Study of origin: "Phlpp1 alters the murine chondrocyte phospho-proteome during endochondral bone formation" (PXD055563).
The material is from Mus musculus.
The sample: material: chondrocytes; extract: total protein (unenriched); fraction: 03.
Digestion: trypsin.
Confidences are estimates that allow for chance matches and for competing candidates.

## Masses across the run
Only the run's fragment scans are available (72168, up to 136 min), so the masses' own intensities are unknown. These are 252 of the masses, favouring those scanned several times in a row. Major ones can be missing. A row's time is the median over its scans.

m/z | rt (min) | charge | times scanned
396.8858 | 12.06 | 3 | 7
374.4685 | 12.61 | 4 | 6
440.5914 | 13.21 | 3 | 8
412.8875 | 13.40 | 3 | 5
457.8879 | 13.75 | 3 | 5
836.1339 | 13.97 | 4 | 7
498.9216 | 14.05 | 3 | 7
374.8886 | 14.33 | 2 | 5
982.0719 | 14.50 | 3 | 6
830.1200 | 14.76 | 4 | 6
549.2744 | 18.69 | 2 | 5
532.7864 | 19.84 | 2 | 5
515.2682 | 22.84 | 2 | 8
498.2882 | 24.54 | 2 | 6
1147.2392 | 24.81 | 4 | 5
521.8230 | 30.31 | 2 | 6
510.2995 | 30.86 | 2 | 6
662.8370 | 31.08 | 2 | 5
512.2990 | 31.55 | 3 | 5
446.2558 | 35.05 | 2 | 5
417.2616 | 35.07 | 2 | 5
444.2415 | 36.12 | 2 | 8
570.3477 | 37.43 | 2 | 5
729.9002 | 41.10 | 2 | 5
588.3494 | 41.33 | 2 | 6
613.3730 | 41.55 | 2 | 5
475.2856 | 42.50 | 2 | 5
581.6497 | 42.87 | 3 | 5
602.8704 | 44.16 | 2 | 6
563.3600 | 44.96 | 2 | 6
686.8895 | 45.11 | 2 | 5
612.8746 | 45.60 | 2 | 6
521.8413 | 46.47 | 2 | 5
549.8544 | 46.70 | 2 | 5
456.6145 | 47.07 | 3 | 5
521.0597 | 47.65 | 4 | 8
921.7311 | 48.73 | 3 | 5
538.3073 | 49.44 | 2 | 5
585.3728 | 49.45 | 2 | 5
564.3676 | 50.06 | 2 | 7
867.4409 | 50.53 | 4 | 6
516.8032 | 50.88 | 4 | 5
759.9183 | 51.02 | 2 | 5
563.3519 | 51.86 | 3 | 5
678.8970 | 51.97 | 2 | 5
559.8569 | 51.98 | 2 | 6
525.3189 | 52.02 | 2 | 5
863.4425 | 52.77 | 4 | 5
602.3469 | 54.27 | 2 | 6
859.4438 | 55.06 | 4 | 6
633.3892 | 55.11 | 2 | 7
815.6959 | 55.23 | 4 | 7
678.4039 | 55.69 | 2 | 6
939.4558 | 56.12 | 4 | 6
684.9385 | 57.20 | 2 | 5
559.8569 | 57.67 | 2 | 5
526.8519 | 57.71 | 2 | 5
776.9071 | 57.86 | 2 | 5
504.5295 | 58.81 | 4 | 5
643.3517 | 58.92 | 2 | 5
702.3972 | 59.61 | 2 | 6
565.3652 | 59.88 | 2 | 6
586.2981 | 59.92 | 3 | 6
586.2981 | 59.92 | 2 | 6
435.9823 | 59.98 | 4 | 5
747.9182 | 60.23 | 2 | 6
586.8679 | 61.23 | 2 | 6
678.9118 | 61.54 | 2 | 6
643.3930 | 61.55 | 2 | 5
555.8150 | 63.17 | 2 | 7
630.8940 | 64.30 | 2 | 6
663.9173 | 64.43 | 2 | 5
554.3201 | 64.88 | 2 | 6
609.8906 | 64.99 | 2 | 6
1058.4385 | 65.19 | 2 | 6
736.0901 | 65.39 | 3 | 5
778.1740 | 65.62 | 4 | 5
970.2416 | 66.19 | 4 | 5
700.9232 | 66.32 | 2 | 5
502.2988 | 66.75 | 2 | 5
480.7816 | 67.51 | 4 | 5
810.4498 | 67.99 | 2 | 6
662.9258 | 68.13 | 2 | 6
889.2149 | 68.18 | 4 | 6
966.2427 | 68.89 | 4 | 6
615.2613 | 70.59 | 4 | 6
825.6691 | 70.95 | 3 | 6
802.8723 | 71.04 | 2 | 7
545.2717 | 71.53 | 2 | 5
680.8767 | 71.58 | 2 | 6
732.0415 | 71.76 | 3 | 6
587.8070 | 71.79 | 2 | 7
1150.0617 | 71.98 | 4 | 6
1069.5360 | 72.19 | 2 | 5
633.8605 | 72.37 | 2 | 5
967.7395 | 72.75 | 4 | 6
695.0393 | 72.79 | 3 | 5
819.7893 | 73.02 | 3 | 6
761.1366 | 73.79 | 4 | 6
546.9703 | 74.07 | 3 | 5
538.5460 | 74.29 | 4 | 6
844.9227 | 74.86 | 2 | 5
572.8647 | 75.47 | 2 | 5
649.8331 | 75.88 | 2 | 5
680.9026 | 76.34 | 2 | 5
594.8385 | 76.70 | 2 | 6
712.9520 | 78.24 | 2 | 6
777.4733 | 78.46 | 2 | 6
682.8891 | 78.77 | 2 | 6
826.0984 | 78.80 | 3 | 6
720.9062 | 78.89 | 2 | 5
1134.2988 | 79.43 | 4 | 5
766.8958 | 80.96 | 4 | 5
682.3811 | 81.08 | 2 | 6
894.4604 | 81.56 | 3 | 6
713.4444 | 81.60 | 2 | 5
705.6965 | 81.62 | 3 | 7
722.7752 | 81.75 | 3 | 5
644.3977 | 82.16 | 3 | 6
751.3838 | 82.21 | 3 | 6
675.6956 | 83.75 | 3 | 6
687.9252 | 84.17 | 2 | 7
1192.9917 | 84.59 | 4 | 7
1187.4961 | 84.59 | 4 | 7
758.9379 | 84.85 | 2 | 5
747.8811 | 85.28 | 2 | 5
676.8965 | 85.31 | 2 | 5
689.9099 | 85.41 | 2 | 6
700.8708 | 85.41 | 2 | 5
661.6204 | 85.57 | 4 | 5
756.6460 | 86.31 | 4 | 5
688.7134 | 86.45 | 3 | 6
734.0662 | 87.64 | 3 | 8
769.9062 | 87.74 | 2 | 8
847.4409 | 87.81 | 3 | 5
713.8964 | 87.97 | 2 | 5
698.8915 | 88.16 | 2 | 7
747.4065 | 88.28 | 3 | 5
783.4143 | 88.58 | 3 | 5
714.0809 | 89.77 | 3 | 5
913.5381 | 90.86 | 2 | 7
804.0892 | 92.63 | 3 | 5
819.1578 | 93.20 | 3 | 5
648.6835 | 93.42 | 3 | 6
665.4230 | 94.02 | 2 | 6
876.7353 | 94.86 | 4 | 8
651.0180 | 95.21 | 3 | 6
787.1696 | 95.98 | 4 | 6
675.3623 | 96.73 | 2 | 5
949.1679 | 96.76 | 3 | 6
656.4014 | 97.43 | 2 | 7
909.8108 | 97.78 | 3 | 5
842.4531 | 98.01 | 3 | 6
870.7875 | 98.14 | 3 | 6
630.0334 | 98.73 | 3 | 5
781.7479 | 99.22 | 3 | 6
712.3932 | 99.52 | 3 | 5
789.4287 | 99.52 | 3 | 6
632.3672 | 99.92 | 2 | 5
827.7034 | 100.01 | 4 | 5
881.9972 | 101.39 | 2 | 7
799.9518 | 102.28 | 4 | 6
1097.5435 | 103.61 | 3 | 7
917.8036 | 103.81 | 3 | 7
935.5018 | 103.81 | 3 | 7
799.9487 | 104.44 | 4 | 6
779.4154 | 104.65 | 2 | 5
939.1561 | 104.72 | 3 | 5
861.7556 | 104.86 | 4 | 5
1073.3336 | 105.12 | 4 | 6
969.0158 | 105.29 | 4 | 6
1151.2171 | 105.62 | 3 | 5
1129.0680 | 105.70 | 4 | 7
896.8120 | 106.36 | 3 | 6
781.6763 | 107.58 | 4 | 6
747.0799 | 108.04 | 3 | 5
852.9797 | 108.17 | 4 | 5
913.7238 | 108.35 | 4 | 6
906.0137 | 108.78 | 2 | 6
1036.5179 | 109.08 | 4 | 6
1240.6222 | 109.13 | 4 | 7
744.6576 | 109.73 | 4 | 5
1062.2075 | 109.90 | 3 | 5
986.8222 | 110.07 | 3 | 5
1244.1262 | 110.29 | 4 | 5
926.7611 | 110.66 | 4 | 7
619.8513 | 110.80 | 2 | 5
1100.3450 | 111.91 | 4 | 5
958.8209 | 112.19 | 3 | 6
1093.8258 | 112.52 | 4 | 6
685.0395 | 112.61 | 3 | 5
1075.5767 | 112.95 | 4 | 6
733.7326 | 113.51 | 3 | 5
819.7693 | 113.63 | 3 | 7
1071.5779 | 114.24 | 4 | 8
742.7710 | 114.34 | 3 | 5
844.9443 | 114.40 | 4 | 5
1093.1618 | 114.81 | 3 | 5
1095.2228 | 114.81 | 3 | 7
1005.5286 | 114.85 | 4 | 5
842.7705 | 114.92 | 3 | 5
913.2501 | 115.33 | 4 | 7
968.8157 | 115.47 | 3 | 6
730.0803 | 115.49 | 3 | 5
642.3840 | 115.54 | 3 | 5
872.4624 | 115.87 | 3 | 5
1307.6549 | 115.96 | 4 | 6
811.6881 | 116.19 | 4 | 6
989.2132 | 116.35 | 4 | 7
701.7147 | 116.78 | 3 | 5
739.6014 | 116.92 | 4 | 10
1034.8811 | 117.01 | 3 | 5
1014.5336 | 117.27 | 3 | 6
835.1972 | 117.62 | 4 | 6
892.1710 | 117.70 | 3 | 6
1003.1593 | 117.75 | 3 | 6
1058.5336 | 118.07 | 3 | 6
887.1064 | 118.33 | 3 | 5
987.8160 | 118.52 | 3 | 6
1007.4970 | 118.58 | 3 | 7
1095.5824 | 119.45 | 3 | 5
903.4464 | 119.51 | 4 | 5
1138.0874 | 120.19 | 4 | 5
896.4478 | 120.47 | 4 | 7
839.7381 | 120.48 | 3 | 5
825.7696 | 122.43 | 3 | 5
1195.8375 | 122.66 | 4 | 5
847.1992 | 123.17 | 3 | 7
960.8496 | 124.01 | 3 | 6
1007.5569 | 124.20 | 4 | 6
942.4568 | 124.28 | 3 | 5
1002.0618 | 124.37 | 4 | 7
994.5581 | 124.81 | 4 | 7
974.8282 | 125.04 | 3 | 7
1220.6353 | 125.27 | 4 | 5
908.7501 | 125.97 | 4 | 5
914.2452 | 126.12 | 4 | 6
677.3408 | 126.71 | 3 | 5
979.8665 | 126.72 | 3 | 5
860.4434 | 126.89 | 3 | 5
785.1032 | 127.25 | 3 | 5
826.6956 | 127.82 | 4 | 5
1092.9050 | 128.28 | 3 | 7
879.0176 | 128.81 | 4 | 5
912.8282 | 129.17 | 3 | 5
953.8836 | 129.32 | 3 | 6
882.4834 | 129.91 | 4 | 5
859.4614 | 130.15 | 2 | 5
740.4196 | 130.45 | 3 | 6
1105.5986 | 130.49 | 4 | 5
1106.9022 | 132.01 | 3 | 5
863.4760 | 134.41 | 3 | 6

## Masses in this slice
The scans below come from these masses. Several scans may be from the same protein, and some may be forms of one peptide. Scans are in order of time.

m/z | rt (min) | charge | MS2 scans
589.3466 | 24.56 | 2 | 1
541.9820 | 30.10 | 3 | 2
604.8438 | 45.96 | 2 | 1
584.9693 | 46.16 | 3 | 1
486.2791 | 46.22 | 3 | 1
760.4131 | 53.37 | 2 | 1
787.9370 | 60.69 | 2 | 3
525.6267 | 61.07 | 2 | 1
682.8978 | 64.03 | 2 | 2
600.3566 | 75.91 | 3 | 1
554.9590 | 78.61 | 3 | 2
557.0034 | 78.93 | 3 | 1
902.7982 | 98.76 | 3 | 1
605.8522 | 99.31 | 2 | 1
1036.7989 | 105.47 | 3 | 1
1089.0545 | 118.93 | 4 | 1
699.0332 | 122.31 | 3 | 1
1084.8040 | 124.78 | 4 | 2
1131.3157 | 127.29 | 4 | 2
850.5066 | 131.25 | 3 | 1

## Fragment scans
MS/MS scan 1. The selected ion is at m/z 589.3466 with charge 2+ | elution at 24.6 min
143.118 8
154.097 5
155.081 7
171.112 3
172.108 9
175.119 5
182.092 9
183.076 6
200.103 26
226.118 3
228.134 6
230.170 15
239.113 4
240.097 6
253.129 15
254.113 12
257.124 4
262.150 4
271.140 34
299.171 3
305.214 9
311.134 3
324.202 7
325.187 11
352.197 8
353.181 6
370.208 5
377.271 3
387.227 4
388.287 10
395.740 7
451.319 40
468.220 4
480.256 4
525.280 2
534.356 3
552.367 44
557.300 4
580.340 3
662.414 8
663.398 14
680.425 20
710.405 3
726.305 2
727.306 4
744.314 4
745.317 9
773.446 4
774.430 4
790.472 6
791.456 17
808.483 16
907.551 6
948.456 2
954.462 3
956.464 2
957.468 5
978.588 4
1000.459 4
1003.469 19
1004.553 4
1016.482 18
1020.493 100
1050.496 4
Annotation: 451.319 [y1] | 552.367 [y2] | 680.425 [y3] | 808.483 [y4] | 907.551 [y5] | 978.588 [y6] | 200.103 [b2] | 271.140 [b3] | 370.208 [b4] | 534.356 [y2-H2O] | 662.414 [y3-H2O] | 663.398 [y3-NH3] | 790.472 [y4-H2O] | 791.456 [y4-NH3] | 395.740 [y4-H2O++] | 182.092 [b2-H2O] | 183.076 [b2-NH3] | 253.129 [b3-H2O] | 254.113 [b3-NH3] | 352.197 [b4-H2O] | 353.181 [b4-NH3] | 480.256 [b5-H2O] | 172.108 [a2] | 580.340 [precursor-H2O++] | 143.118 [internal AV-CO] | 171.112 [internal AV] | 228.134 [internal VQ] | 257.124 [internal QQ] | 299.171 [internal AVQ] | 305.214 [whole tag]
Peptide call: QAAVQQTK[TMTpro]
Probability: 0.99
Other candidates: none

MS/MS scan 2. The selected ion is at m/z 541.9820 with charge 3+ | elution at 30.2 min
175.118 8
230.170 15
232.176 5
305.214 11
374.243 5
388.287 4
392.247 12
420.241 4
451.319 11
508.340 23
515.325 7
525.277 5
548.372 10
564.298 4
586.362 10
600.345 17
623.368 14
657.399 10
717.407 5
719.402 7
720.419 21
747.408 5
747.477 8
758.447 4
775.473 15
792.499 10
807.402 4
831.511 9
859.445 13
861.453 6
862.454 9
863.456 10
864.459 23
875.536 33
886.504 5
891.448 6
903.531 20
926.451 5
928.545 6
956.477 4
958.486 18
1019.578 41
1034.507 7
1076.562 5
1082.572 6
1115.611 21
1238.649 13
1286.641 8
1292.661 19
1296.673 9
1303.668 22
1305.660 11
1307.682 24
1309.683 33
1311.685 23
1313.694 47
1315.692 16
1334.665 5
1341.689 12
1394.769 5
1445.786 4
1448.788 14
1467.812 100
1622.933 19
Annotation: 451.319 [y1] | 548.372 [y2] | 392.247 [b1] | 1076.562 [b7] | 719.402 [b4-NH3] | 305.214 [whole tag]
Peptide call: [TMTpro]-STSRPENPK[TMTpro]
Probability: 0.90
Other candidates: none
Probable co-eluting peptide: [TMTpro]-RAAATQPDGK[TMTpro] (3+), giving 508.340 [y2] | 623.368 [y3] | 720.419 [y4] | 775.473 [b5] | 903.531 [b6] | 1115.611 [b8]

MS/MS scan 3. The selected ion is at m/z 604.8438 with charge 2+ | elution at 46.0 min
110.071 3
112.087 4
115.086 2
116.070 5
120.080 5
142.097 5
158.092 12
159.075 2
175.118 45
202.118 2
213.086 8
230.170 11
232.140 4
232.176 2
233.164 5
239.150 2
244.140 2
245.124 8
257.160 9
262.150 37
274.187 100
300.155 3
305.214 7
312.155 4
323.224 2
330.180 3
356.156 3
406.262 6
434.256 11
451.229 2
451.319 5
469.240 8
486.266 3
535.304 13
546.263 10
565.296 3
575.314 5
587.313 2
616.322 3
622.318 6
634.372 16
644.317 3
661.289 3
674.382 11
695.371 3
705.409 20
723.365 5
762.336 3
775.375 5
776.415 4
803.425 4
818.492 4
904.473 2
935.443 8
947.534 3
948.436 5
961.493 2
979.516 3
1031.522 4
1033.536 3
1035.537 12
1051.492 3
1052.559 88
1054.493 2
Annotation: 175.118 [y1] | 262.150 [y2] | 575.314 [y5] | 674.382 [y6] | 803.425 [y7] | 406.262 [b1] | 535.304 [b2] | 634.372 [b3] | 705.409 [b4] | 818.492 [b5] | 947.534 [b6] | 158.092 [y1-NH3] | 244.140 [y2-H2O] | 245.124 [y2-NH3] | 486.266 [y4-H2O] | 300.155 [internal EVA] | 112.087 [imm R-NH3] | 305.214 [whole tag]
Peptide call: [TMTpro]-TEVAIESR
Probability: 0.99
Other candidates: none
Probable co-eluting peptide: [TMTpro]-EMGTPDVR (2+), giving 274.187 [y2] | 565.296 [b2] | 587.313 [y5] | 622.318 [b3] | 723.365 [b4] | 775.375 [y7] | 935.443 [b6]

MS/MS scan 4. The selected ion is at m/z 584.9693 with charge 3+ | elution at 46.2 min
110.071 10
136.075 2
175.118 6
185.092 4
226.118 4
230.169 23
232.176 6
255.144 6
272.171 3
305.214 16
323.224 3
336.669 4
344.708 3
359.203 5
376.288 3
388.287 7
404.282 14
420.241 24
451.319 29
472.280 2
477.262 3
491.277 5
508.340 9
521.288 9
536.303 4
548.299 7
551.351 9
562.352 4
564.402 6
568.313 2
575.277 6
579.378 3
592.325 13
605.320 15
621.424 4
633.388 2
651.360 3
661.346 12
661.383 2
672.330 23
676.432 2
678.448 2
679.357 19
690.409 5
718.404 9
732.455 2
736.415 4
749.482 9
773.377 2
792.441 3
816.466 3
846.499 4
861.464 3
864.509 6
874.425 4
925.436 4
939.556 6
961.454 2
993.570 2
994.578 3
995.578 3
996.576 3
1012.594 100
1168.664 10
Annotation: 175.118 [y1] | 272.171 [y2] | 359.203 [y3] | 575.277 [y5] | 672.330 [y6] | 336.669 [y6++] | 773.377 [y7] | 874.425 [y8] | 961.454 [y9] | 420.241 [b1] | 521.288 [b2] | 592.325 [b3] | 679.357 [b4] | 792.441 [b5] | 255.144 [y2-NH3] | 661.346 [b4-H2O] | 861.464 [b6-H2O] | 651.360 [a4] | 305.214 [whole tag]
Peptide call: [TMTpro]-DTASLSTTPSESPR
Probability: 0.99
Other candidates: none

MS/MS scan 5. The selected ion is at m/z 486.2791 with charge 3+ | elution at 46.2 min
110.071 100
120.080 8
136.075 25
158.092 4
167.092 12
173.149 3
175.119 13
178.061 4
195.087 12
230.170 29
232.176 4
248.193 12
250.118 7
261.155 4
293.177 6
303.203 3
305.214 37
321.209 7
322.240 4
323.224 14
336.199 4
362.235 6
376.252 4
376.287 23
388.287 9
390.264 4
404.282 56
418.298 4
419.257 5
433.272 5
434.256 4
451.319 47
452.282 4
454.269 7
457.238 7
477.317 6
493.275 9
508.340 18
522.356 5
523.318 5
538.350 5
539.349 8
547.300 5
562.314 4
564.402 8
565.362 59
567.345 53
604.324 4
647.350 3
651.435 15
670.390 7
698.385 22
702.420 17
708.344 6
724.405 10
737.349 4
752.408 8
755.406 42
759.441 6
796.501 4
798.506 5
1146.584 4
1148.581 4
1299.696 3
Annotation: 451.319 [y1] | 508.340 [y2] | 565.362 [y3] | 702.420 [y4] | 759.441 [y5] | 404.282 [b1] | 567.345 [b2] | 698.385 [b3] | 755.406 [b4] | 376.287 [a1] | 539.349 [a2] | 670.390 [a3] | 167.092 [internal GH-CO] | 195.087 [internal GH] | 110.071 [imm H] | 136.075 [imm Y] | 305.214 [whole tag]
Peptide call: [TMTpro]-VYMGHGGK[TMTpro]
Probability: 0.99
Other candidates: none

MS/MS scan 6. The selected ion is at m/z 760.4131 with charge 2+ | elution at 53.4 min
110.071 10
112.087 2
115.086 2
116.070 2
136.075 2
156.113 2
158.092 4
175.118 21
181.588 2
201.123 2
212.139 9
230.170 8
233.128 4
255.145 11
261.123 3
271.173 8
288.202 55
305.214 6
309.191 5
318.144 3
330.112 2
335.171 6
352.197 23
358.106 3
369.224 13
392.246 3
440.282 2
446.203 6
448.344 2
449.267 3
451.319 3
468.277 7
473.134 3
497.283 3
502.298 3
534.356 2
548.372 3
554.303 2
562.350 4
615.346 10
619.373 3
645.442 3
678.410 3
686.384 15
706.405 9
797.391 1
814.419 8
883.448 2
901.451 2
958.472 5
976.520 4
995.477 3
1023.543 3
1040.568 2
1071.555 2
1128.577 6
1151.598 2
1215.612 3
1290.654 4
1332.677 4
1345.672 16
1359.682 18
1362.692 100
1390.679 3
Annotation: 175.118 [y1] | 369.224 [y3] | 497.283 [y4] | 554.303 [y5] | 814.419 [y7] | 901.451 [y8] | 958.472 [y9] | 1071.555 [y10] | 1128.577 [y11] | 392.246 [b1] | 449.267 [b2] | 562.350 [b3] | 619.373 [b4] | 706.405 [b5] | 1023.543 [b8] | 1151.598 [b9] | 158.092 [y1-NH3] | 255.145 [y2-NH3] | 352.197 [y3-NH3] | 797.391 [y7-NH3] | 883.448 [y8-H2O] | 534.356 [a3] | 678.410 [a5] | 318.144 [internal PYG] | 446.203 [internal PYGQ] | 112.087 [imm R-NH3] | 136.075 [imm Y] | 305.214 [whole tag]
Peptide call: [TMTpro]-SGLGSPYGQPPR
Probability: 0.99
Other candidates: none

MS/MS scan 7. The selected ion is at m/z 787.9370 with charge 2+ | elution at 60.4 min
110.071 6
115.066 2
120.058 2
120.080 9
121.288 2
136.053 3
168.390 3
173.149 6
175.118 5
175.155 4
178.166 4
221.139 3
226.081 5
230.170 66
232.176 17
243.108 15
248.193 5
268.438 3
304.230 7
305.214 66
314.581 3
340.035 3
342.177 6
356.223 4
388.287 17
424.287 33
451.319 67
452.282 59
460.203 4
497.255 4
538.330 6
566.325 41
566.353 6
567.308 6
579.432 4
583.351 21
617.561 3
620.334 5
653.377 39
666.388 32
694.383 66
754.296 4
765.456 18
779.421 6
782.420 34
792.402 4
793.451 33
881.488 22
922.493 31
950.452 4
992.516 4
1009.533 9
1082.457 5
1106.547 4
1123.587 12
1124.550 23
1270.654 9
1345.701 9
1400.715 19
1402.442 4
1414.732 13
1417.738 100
Annotation: 451.319 [y1] | 653.377 [y3] | 782.420 [y4] | 881.488 [y5] | 1123.587 [y7] | 452.282 [b1] | 566.325 [b2] | 694.383 [b3] | 793.451 [b4] | 922.493 [b5] | 1009.533 [b6] | 1124.550 [b7] | 1106.547 [b7-H2O] | 424.287 [a1] | 538.330 [a2] | 666.388 [a3] | 765.456 [a4] | 779.421 [precursor-NH3++] | 243.108 [internal NQ] | 342.177 [internal NQV] | 120.080 [imm F] | 305.214 [whole tag]
Peptide call: [TMTpro]-FNQVESDK[TMTpro]
Probability: 0.99
Other candidates: none

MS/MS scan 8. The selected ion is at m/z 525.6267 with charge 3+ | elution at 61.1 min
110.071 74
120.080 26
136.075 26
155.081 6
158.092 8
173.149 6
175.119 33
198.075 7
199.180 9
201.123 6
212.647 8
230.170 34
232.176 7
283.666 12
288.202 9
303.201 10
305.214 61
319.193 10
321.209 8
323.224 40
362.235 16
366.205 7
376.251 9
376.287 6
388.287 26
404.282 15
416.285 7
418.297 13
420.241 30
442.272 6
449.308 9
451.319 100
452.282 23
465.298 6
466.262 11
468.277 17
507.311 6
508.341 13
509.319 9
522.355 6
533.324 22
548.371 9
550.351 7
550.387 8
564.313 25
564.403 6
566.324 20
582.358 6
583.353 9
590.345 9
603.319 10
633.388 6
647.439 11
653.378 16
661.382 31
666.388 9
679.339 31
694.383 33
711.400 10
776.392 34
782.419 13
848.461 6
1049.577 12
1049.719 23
The same neutral mass as scan 7, at another charge. Recurring here: that scan's b1, b2, b3, y1, y3 and y4.
Annotation: 451.319 [y1] | 653.378 [y3] | 782.419 [y4] | 452.282 [b1] | 566.324 [b2] | 694.383 [b3] | 666.388 [a3] | 120.080 [imm F] | 305.214 [whole tag]
Peptide call: [TMTpro]-FNQVESDK[TMTpro]
Probability: 0.99
Other candidates: none

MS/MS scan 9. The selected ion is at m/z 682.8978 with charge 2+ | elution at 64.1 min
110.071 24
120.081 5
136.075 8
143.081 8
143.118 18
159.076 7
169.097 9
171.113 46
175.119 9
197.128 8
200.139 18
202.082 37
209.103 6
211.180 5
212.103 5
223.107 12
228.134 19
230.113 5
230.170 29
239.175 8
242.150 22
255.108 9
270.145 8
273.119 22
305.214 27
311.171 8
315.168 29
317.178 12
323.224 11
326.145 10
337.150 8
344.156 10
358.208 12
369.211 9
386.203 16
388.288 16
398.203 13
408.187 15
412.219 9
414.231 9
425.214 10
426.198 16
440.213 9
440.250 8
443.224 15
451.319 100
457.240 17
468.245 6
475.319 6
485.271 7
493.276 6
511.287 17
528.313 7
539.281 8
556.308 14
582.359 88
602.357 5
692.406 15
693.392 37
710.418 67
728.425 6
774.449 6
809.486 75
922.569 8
Annotation: 451.319 [y1] | 582.359 [y2] | 710.418 [y3] | 809.486 [y4] | 922.569 [y5] | 171.113 [b2] | 242.150 [b3] | 443.224 [b5] | 556.308 [b6] | 692.406 [y3-H2O] | 693.392 [y3-NH3] | 311.171 [b4-H2O] | 425.214 [b5-H2O] | 426.198 [b5-NH3] | 539.281 [b6-NH3] | 143.118 [a2] | 528.313 [a6] | 143.081 [internal AA] | 159.076 [internal AS] | 200.139 [internal NI-CO] | 202.082 [internal SN] | 212.103 [internal AAS-H2O] | 228.134 [internal NI] | 230.113 [internal AAS] | 255.108 [internal ASN-H2O] | 273.119 [internal ASN] | 315.168 [internal SNI] | 344.156 [internal AASN] | 386.203 [internal ASNI] | 414.231 [internal SNIV] | 305.214 [whole tag]
Peptide call: VAASNIVQMK[TMTpro]
Probability: 0.99
Other candidates: none

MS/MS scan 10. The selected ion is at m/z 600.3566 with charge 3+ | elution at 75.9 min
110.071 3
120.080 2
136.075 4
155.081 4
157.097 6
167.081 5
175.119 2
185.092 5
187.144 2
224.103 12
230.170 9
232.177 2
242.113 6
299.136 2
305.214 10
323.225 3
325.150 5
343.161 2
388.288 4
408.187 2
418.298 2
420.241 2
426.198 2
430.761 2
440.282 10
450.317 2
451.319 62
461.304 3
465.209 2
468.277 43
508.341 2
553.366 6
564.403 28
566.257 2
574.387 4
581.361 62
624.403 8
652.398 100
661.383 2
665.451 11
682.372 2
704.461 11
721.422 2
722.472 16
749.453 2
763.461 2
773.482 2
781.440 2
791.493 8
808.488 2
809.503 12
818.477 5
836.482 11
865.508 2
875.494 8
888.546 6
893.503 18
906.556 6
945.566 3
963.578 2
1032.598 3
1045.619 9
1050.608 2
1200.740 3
Annotation: 451.319 [y1] | 564.403 [y2] | 665.451 [y3] | 722.472 [y4] | 809.503 [y5] | 906.556 [y6] | 963.578 [y7] | 1050.608 [y8] | 468.277 [b1] | 581.361 [b2] | 652.398 [b3] | 749.453 [b4] | 836.482 [b5] | 893.503 [b6] | 704.461 [y4-H2O] | 791.493 [y5-H2O] | 888.546 [y6-H2O] | 945.566 [y7-H2O] | 1032.598 [y8-H2O] | 818.477 [b5-H2O] | 875.494 [b6-H2O] | 440.282 [a1] | 553.366 [a2] | 624.403 [a3] | 808.488 [a5] | 865.508 [a6] | 155.081 [internal GP] | 157.097 [internal PS-CO] | 167.081 [internal PS-H2O] | 185.092 [internal PS] | 224.103 [internal PSG-H2O] | 242.113 [internal PSG] | 299.136 [internal GPSG] | 343.161 [internal PSGT] | 426.198 [internal PSGPS] | 136.075 [imm Y] | 305.214 [whole tag]
Peptide call: [TMTpro]-YLAPSGPSGTLK[TMTpro]
Probability: 0.99
Other candidates: none

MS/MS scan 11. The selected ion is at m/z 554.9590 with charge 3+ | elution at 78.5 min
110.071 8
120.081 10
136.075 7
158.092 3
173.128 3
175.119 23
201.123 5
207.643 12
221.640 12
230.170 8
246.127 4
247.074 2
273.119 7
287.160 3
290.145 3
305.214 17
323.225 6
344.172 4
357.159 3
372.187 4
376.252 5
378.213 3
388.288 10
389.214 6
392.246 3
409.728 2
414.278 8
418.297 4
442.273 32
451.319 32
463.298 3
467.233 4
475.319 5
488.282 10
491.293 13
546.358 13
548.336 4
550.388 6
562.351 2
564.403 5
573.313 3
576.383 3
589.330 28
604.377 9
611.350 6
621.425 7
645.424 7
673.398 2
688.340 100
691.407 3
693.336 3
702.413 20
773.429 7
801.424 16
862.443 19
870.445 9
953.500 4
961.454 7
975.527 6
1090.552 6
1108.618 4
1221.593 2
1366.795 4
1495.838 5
Annotation: 175.119 [y1] | 290.145 [y2] | 389.214 [y3] | 488.282 [y4] | 589.330 [y5] | 702.413 [y6] | 862.443 [y7] | 975.527 [y8] | 1090.552 [y9] | 1221.593 [y10] | 442.273 [b1] | 221.640 [b1++] | 573.313 [b2] | 287.160 [b2++] | 688.340 [b3] | 801.424 [b4] | 961.454 [b5] | 158.092 [y1-NH3] | 273.119 [y2-NH3] | 372.187 [y3-NH3] | 414.278 [a1] | 773.429 [a4] | 173.128 [internal TV-CO] | 201.123 [internal TV] | 247.074 [internal MD] | 110.071 [imm H] | 305.214 [whole tag]
Peptide call: [TMTpro]-HMDLC[Carbamidomethyl]LTVVDR
Probability: 0.99
Other candidates: none

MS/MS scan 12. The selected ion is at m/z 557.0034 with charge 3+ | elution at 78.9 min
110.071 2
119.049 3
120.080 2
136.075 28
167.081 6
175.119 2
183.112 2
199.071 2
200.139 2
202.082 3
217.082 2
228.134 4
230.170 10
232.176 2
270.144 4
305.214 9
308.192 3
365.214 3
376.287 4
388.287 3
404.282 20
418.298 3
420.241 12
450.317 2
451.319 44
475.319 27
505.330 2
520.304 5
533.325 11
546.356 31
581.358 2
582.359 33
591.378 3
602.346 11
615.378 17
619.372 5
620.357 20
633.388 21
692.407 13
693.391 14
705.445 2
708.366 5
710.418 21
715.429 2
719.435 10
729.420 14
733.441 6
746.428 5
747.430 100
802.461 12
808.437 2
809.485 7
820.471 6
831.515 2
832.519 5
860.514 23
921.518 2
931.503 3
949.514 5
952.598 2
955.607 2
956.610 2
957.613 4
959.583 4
Compared with scan 9, this peptide measures about 304.21 Da heavier. The peaks in common include scan 9's y1, y2, y3 and y4. Moved by the same mass: scan 9's b2 to 475.319, b3 to 546.356, b5 to 747.430, b6 to 860.514.
Annotation: 451.319 [y1] | 582.359 [y2] | 710.418 [y3] | 809.485 [y4] | 404.282 [b1] | 475.319 [b2] | 546.356 [b3] | 633.388 [b4] | 747.430 [b5] | 860.514 [b6] | 959.583 [b7] | 692.407 [y3-H2O] | 693.391 [y3-NH3] | 615.378 [b4-H2O] | 729.420 [b5-H2O] | 376.287 [a1] | 719.435 [a5] | 832.519 [a6] | 200.139 [internal NI-CO] | 202.082 [internal SN] | 228.134 [internal NI] | 305.214 [whole tag]
Peptide call: [TMTpro]-VAASNIVQMK[TMTpro]
Probability: 0.99
Other candidates: none

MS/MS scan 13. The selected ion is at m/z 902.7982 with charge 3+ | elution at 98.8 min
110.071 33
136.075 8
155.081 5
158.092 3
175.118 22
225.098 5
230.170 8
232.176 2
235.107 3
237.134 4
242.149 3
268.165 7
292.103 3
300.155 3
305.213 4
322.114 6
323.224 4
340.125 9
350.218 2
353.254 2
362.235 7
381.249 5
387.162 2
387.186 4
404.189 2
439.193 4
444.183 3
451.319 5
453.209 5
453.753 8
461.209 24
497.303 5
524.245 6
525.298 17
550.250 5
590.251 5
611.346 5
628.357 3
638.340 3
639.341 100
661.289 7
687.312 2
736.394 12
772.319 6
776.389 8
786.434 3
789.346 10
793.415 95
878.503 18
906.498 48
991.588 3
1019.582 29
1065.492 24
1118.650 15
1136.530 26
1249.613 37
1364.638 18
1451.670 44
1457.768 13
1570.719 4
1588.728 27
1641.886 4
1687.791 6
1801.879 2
Annotation: 175.118 [y1] | 404.189 [y4] | 461.209 [y5] | 590.251 [y6] | 661.289 [y7] | 789.346 [y8] | 1065.492 [y10] | 1136.530 [y11] | 1249.613 [y12] | 1364.638 [y13] | 1451.670 [y14] | 1588.728 [y15] | 1687.791 [y16] | 362.235 [b1] | 525.298 [b2] | 639.341 [b3] | 736.394 [b4] | 793.415 [b5] | 906.498 [b6] | 1019.582 [b7] | 1118.650 [b8] | 628.357 [b9++] | 1457.768 [b11] | 1641.886 [b13] | 158.092 [y1-NH3] | 387.162 [y4-NH3] | 444.183 [y5-NH3] | 772.319 [y8-NH3] | 524.245 [y10-H2O++] | 1570.719 [y15-H2O] | 776.389 [b5-NH3] | 497.303 [a2] | 611.346 [a3] | 878.503 [a6] | 991.588 [a7] | 155.081 [internal PG] | 225.098 [internal HS] | 235.107 [internal AY] | 237.134 [internal VH] | 242.149 [internal LQ] | 268.165 [internal PGL] | 300.155 [internal DLA] | 322.114 [internal HSD-H2O] | 340.125 [internal HSD] | 350.218 [internal LVH] | 381.249 [internal PGLL] | 387.186 [internal SDLA] | 439.193 [internal VHSD] | 453.209 [internal HSDL] | 110.071 [imm H] | 136.075 [imm Y] | 305.213 [whole tag]
Peptide call: [TMTpro]-GYNPGLLVHSDLAYLQAEGGGDR
Probability: 0.99
Other candidates: none

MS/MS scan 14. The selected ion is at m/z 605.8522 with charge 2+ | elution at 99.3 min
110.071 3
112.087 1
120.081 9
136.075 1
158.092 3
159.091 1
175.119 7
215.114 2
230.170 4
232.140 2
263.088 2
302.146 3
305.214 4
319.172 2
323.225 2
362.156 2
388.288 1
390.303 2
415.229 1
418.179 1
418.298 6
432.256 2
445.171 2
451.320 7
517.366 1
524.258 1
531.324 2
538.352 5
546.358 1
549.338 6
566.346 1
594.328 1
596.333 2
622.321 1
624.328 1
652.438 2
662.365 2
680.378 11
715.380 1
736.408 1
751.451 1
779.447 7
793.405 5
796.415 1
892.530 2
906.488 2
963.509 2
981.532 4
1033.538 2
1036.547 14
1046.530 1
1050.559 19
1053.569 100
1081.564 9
Annotation: 175.119 [y1] | 232.140 [y2] | 319.172 [y3] | 432.256 [y4] | 531.324 [y5] | 662.365 [y6] | 793.405 [y7] | 418.298 [b1] | 549.338 [b2] | 680.378 [b3] | 779.447 [b4] | 892.530 [b5] | 158.092 [y1-NH3] | 215.114 [y2-NH3] | 302.146 [y3-NH3] | 415.229 [y4-NH3] | 390.303 [a1] | 751.451 [a4] | 362.156 [internal MMV] | 112.087 [imm R-NH3] | 305.214 [whole tag]
Peptide call: [TMTpro]-LMMVLSGR
Probability: 0.99
Other candidates: none

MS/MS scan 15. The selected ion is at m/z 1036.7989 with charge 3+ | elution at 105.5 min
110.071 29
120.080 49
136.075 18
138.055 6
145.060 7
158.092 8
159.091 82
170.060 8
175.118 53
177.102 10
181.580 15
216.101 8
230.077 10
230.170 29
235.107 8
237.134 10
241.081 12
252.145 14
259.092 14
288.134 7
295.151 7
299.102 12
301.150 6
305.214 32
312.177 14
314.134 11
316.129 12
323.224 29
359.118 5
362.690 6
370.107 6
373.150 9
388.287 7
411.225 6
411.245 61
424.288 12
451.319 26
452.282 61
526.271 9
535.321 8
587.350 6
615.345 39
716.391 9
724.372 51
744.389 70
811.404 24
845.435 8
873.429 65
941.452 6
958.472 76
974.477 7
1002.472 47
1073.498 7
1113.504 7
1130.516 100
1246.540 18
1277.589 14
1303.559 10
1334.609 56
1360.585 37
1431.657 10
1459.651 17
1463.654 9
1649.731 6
Annotation: 175.118 [y1] | 312.177 [y2] | 411.245 [y3] | 526.271 [y4] | 724.372 [y6] | 362.690 [y6++] | 811.404 [y7] | 958.472 [y8] | 1073.498 [y9] | 1130.516 [y10] | 1277.589 [y11] | 1334.609 [y12] | 1463.654 [y13] | 1649.731 [y14] | 452.282 [b1] | 615.345 [b2] | 744.389 [b3] | 873.429 [b4] | 1002.472 [b5] | 1246.540 [b7] | 1303.559 [b8] | 1360.585 [b9] | 1459.651 [b10] | 158.092 [y1-NH3] | 295.151 [y2-NH3] | 941.452 [y8-NH3] | 1113.504 [b6-H2O] | 424.288 [a1] | 587.350 [a2] | 716.391 [a3] | 845.435 [a4] | 974.477 [a5] | 1431.657 [a10] | 230.077 [internal N[Deamidated]GG] | 235.107 [internal FS] | 237.134 [internal VH] | 241.081 [internal EE-H2O] | 259.092 [internal EE] | 288.134 [internal WE-CO] | 314.134 [internal PTD] | 316.129 [internal WE] | 359.118 [internal EN[Deamidated]GG] | 373.150 [internal WEG] | 110.071 [imm H] | 120.080 [imm F] | 136.075 [imm Y] | 159.091 [imm W] | 305.214 [whole tag]
Peptide call: [TMTpro]-FYEEEEN[Deamidated]GGVWEGFGDFSPTDVHR
Probability: 0.98
Other candidates: none

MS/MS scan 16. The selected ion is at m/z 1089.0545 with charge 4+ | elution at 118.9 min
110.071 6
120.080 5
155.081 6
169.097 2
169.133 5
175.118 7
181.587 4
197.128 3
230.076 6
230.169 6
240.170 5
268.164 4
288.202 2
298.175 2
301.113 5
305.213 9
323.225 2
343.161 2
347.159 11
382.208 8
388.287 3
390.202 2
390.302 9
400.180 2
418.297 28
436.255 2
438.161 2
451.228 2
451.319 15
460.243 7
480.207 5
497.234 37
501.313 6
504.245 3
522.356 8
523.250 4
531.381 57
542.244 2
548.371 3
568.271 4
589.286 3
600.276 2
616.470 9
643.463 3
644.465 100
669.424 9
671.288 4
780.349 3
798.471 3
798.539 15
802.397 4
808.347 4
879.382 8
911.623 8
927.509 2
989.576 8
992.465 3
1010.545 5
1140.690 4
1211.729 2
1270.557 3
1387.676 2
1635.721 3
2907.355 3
Annotation: 451.319 [y1] | 522.356 [y2] | 669.424 [y3] | 798.471 [y4] | 927.509 [y5] | 418.297 [b1] | 531.381 [b2] | 644.465 [b3] | 798.539 [b5] | 911.623 [b6] | 1140.690 [b8] | 1211.729 [b9] | 1010.545 [y6-CH4SO] | 1387.676 [y9-CH4SO] | 2907.355 [y22-CH4SO] | 390.302 [a1] | 616.470 [a3] | 155.081 [internal PG] | 169.097 [internal AP] | 169.133 [internal PV-CO] | 197.128 [internal PV] | 230.076 [internal ND] | 268.164 [internal IPG] | 298.175 [internal PVT] | 301.113 [internal NDA] | 343.161 [internal IND] | 382.208 [internal PGIN] | 400.180 [internal GIND] | 451.228 [internal EHAL] | 497.234 [internal PGIND] | 542.244 [internal PVTDE] | 568.271 [internal PGINDA] | 671.288 [internal PVTDEE] | 110.071 [imm H] | 120.080 [imm F] | 305.213 [whole tag]
Peptide call: [TMTpro]-ILIPGINDAVAPVTDEEHALYDHIDFDM[Oxidation]EEFAK[TMTpro] as its M+1 isotope
Probability: 0.60
Other candidates: [TMTpro]-ILIPGINDAVAPVTDEEHALYDH[Oxidation]IDFDMEEFAK[TMTpro] as its M+1 isotope - 0.10; [TMTpro]-ILIPGINDAVAPVTDEEH[Oxidation]ALYDHIDFDMEEFAK[TMTpro] as its M+1 isotope - 0.10; [TMTpro]-ILIPGINDAVAP[Oxidation]VTDEEHALYDHIDFDMEEFAK[TMTpro] as its M+1 isotope - 0.05
These differ only in where the modification sits.

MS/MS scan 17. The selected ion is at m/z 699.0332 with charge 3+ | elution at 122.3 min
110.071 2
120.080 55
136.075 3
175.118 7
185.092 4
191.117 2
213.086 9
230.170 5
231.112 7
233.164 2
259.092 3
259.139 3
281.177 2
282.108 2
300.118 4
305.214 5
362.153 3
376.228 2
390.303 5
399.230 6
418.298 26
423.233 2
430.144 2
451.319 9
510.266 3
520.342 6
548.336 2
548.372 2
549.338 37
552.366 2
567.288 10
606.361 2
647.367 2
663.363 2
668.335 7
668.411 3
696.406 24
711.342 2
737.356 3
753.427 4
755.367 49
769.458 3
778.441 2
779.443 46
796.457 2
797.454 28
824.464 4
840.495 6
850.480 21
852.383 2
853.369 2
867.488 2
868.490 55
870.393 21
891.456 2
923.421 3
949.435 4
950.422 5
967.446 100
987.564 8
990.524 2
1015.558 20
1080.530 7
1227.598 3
Annotation: 175.118 [y1] | 423.233 [y3] | 510.266 [y4] | 567.288 [y5] | 668.335 [y6] | 755.367 [y7] | 870.393 [y8] | 967.446 [y9] | 1080.530 [y10] | 1227.598 [y11] | 418.298 [b1] | 549.338 [b2] | 696.406 [b3] | 797.454 [b4] | 868.490 [b5] | 1015.558 [b6] | 259.139 [y2-NH3] | 737.356 [y7-H2O] | 852.383 [y8-H2O] | 853.369 [y8-NH3] | 949.435 [y9-H2O] | 950.422 [y9-NH3] | 779.443 [b4-H2O] | 850.480 [b5-H2O] | 390.303 [a1] | 668.411 [a3] | 769.458 [a4] | 840.495 [a5] | 987.564 [a6] | 185.092 [internal PD-CO] | 213.086 [internal PD] | 282.108 [internal PDS-H2O] | 300.118 [internal PDS] | 120.080 [imm F] | 305.214 [whole tag]
Peptide call: [TMTpro]-LMFTAFLPDSTGSFTR
Probability: 0.99
Other candidates: none

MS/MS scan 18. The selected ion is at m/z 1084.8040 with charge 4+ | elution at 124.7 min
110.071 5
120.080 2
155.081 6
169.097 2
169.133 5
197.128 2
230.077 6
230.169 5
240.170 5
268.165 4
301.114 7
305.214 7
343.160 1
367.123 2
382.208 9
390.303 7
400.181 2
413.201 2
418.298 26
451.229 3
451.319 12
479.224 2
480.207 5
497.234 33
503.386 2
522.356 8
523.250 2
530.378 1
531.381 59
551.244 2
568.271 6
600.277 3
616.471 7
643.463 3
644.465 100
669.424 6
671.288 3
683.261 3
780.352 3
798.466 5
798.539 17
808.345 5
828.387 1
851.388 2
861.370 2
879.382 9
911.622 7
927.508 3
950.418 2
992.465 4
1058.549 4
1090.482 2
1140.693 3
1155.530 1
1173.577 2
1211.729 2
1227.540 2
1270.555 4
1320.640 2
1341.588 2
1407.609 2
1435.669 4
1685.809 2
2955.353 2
Annotation: 451.319 [y1] | 522.356 [y2] | 669.424 [y3] | 798.466 [y4] | 927.508 [y5] | 1058.549 [y6] | 1173.577 [y7] | 1320.640 [y8] | 1435.669 [y9] | 1685.809 [y11] | 2955.353 [y22] | 418.298 [b1] | 531.381 [b2] | 644.465 [b3] | 798.539 [b5] | 911.622 [b6] | 1140.693 [b8] | 1211.729 [b9] | 390.303 [a1] | 503.386 [a2] | 616.471 [a3] | 155.081 [internal PG] | 169.097 [internal AP] | 169.133 [internal PV-CO] | 197.128 [internal PV] | 230.077 [internal ND] | 268.165 [internal IPG] | 301.114 [internal NDA] | 343.160 [internal IND] | 382.208 [internal PGIN] | 400.181 [internal GIND] | 413.201 [internal PVTD] | 451.229 [internal EHAL] | 497.234 [internal PGIND] | 568.271 [internal PGINDA] | 671.288 [internal PVTDEE] | 110.071 [imm H] | 120.080 [imm F] | 305.214 [whole tag]
Peptide call: [TMTpro]-ILIPGINDAVAPVTDEEHALYDHIDFDMEEFAK[TMTpro]
Probability: 0.99
Other candidates: none

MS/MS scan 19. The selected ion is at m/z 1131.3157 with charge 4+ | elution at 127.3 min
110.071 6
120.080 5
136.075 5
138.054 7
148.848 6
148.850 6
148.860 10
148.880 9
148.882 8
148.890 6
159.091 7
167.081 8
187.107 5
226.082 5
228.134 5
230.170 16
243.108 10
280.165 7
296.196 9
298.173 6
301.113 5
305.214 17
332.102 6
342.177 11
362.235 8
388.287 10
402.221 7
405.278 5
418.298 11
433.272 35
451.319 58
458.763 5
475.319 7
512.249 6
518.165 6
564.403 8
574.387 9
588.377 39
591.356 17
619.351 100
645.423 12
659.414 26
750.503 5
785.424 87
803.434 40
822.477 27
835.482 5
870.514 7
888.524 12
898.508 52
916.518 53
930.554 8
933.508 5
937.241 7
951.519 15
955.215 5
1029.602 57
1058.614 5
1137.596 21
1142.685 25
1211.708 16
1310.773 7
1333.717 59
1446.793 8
Annotation: 451.319 [y1] | 588.377 [y2] | 659.414 [y3] | 822.477 [y4] | 951.519 [y5] | 1137.596 [y6] | 1333.717 [y8] | 1446.793 [y9] | 362.235 [b1] | 433.272 [b2] | 619.351 [b3] | 803.434 [b5] | 916.518 [b6] | 1029.602 [b7] | 1142.685 [b8] | 933.508 [y5-H2O] | 785.424 [b5-H2O] | 898.508 [b6-H2O] | 1211.708 [b9-H2O] | 1310.773 [b10-H2O] | 405.278 [a2] | 591.356 [a3] | 888.524 [a6] | 187.107 [internal SV] | 228.134 [internal VQ] | 243.108 [internal QN] | 280.165 [internal PSI-H2O] | 298.173 [internal PSI] | 332.102 [internal C[Carbamidomethyl]GN] | 342.177 [internal VQN] | 512.249 [internal PVWE] | 110.071 [imm H] | 136.075 [imm Y] | 159.091 [imm W] | 305.214 [whole tag]
Peptide call: [TMTpro]-GAWPSILLSVQNVIDC[Carbamidomethyl]GNAGSC[Carbamidomethyl]EGGNDLPVWEYAHK[TMTpro]
Probability: 0.90
Other candidates: none

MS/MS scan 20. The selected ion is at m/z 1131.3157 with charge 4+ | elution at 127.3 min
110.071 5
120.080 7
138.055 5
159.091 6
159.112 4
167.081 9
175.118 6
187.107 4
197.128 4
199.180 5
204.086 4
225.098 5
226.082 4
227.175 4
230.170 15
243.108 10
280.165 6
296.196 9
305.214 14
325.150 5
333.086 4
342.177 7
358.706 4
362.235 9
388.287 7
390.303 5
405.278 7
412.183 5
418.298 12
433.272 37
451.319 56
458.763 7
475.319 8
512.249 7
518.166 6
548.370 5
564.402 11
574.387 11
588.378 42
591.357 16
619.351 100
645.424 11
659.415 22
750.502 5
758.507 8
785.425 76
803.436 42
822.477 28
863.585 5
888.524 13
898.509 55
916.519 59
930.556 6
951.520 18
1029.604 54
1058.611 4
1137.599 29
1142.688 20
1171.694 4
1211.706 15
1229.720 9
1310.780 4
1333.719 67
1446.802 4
The same precursor as scan 19 and at about the same time. Recurring here: scan 19's y1, y2, y3, y4, y5, y6, y8 and y9.
Annotation: 451.319 [y1] | 588.378 [y2] | 659.415 [y3] | 822.477 [y4] | 951.520 [y5] | 1137.599 [y6] | 1333.719 [y8] | 1446.802 [y9] | 362.235 [b1] | 433.272 [b2] | 619.351 [b3] | 803.436 [b5] | 916.519 [b6] | 1029.604 [b7] | 1142.688 [b8] | 1229.720 [b9] | 785.425 [b5-H2O] | 898.509 [b6-H2O] | 1211.706 [b9-H2O] | 1310.780 [b10-H2O] | 405.278 [a2] | 591.357 [a3] | 888.524 [a6] | 159.112 [internal SV-CO] | 187.107 [internal SV] | 197.128 [internal PV] | 199.180 [internal IL-CO] | 227.175 [internal IL] | 243.108 [internal QN] | 333.086 [internal DC[Carbamidomethyl]G] | 342.177 [internal VQN] | 512.249 [internal PVWE] | 110.071 [imm H] | 159.091 [imm W] | 305.214 [whole tag]
Peptide call: [TMTpro]-GAWPSILLSVQNVIDC[Carbamidomethyl]GNAGSC[Carbamidomethyl]EGGNDLPVWEYAHK[TMTpro]
Probability: 0.90
Other candidates: none

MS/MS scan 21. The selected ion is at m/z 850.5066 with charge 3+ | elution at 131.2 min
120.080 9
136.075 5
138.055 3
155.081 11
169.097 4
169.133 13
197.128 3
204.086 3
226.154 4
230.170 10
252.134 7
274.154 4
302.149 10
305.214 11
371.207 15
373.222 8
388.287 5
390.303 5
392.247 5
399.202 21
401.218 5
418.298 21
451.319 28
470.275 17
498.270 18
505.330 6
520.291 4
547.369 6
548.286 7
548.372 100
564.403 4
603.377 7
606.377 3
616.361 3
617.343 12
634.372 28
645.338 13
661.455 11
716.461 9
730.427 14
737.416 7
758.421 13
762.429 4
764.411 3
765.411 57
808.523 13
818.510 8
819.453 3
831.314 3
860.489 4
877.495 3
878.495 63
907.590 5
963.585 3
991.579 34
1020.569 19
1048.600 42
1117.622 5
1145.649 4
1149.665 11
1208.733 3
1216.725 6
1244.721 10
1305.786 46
Annotation: 451.319 [y1] | 548.372 [y2] | 661.455 [y3] | 808.523 [y4] | 907.590 [y5] | 1208.733 [y8] | 1305.786 [y9] | 418.298 [b1] | 505.330 [b2] | 634.372 [b3] | 765.411 [b4] | 878.495 [b5] | 991.579 [b6] | 1048.600 [b7] | 1145.649 [b8] | 1244.721 [b9] | 616.361 [b3-H2O] | 860.489 [b5-H2O] | 390.303 [a1] | 606.377 [a3] | 737.416 [a4] | 963.585 [a6] | 1216.725 [a9] | 155.081 [internal GP] | 169.133 [internal PV-CO] | 197.128 [internal PV] | 252.134 [internal PPG] | 302.149 [internal PGF] | 399.202 [internal PPGF] | 401.218 [internal PGFV] | 498.270 [internal PPGFV] | 548.286 [internal PGFVF] | 645.338 [internal PPGFVF] | 120.080 [imm F] | 305.214 [whole tag]
Peptide call: [TMTpro]-ISEMLLGPVPPGFVFLPK[TMTpro]
Probability: 0.99
Other candidates: none

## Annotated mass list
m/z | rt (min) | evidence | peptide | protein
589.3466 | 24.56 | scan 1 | QAAVQQTK[TMTpro] | Nfkb1
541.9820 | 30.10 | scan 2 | [TMTpro]-STSRPENPK[TMTpro] | Nr3c1
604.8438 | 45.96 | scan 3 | [TMTpro]-TEVAIESR | Dus3l
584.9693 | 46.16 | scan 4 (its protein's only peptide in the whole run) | [TMTpro]-DTASLSTTPSESPR | Gphn (rests on one peptide)
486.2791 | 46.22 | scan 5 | [TMTpro]-VYMGHGGK[TMTpro] | Cndp2
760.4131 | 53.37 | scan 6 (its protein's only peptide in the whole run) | [TMTpro]-SGLGSPYGQPPR | Pdlim4 (rests on one peptide)
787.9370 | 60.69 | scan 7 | [TMTpro]-FNQVESDK[TMTpro] | Galnt2
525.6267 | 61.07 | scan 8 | [TMTpro]-FNQVESDK[TMTpro] | Galnt2
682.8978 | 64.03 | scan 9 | VAASNIVQMK[TMTpro] | Psmb2
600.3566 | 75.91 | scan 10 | [TMTpro]-YLAPSGPSGTLK[TMTpro] | Fscn1
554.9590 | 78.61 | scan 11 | [TMTpro]-HMDLC[Carbamidomethyl]LTVVDR | Galnt2
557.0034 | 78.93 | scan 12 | [TMTpro]-VAASNIVQMK[TMTpro] | Psmb2
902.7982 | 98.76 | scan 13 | [TMTpro]-GYNPGLLVHSDLAYLQAEGGGDR | Nfkb1
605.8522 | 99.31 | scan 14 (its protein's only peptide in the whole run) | [TMTpro]-LMMVLSGR | Chst11 (rests on one peptide)
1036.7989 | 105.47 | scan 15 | [TMTpro]-FYEEEEN[Deamidated]GGVWEGFGDFSPTDVHR | Nfkb1
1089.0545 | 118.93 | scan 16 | [TMTpro]-ILIPGINDAVAPVTDEEHALYDHIDFDM[Oxidation]EEFAK[TMTpro] as its M+1 isotope (site uncertain) | Cndp2
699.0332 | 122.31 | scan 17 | [TMTpro]-LMFTAFLPDSTGSFTR | Nfkb1
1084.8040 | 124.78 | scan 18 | [TMTpro]-ILIPGINDAVAPVTDEEHALYDHIDFDMEEFAK[TMTpro] | Cndp2
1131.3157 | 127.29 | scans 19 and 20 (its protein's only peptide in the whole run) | [TMTpro]-GAWPSILLSVQNVIDC[Carbamidomethyl]GNAGSC[Carbamidomethyl]EGGNDLPVWEYAHK[TMTpro] | Ctsz (rests on one peptide)
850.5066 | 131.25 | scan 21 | [TMTpro]-ISEMLLGPVPPGFVFLPK[TMTpro] | Dus3l

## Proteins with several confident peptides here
- Scans 1, 13, 15 and 17: 4 peptides of Nuclear factor NF-kappa-B p105 subunit (Nfkb1, P25799). These scans cover residues 162-184, 196-203, 212-227 and 282-305 of its 971 residues.
- Scans 3 and 21: 2 peptides of tRNA-dihydrouridine(47) synthase [NAD(P)(+)]-like (Dus3l, Q91XI1). These scans cover residues 77-84 and 613-630 of its 637 residues.
- Scans 5, 16 and 18: 2 peptides of Cytosolic non-specific dipeptidase (Cndp2, Q9D1A2). These scans cover residues 257-289 and 376-383 of its 475 residues.
- Scans 7, 8 and 11: 2 peptides of Polypeptide N-acetylgalactosaminyltransferase 2 (Galnt2, Q6PB93). These scans cover residues 103-110 and 491-501 of its 570 residues.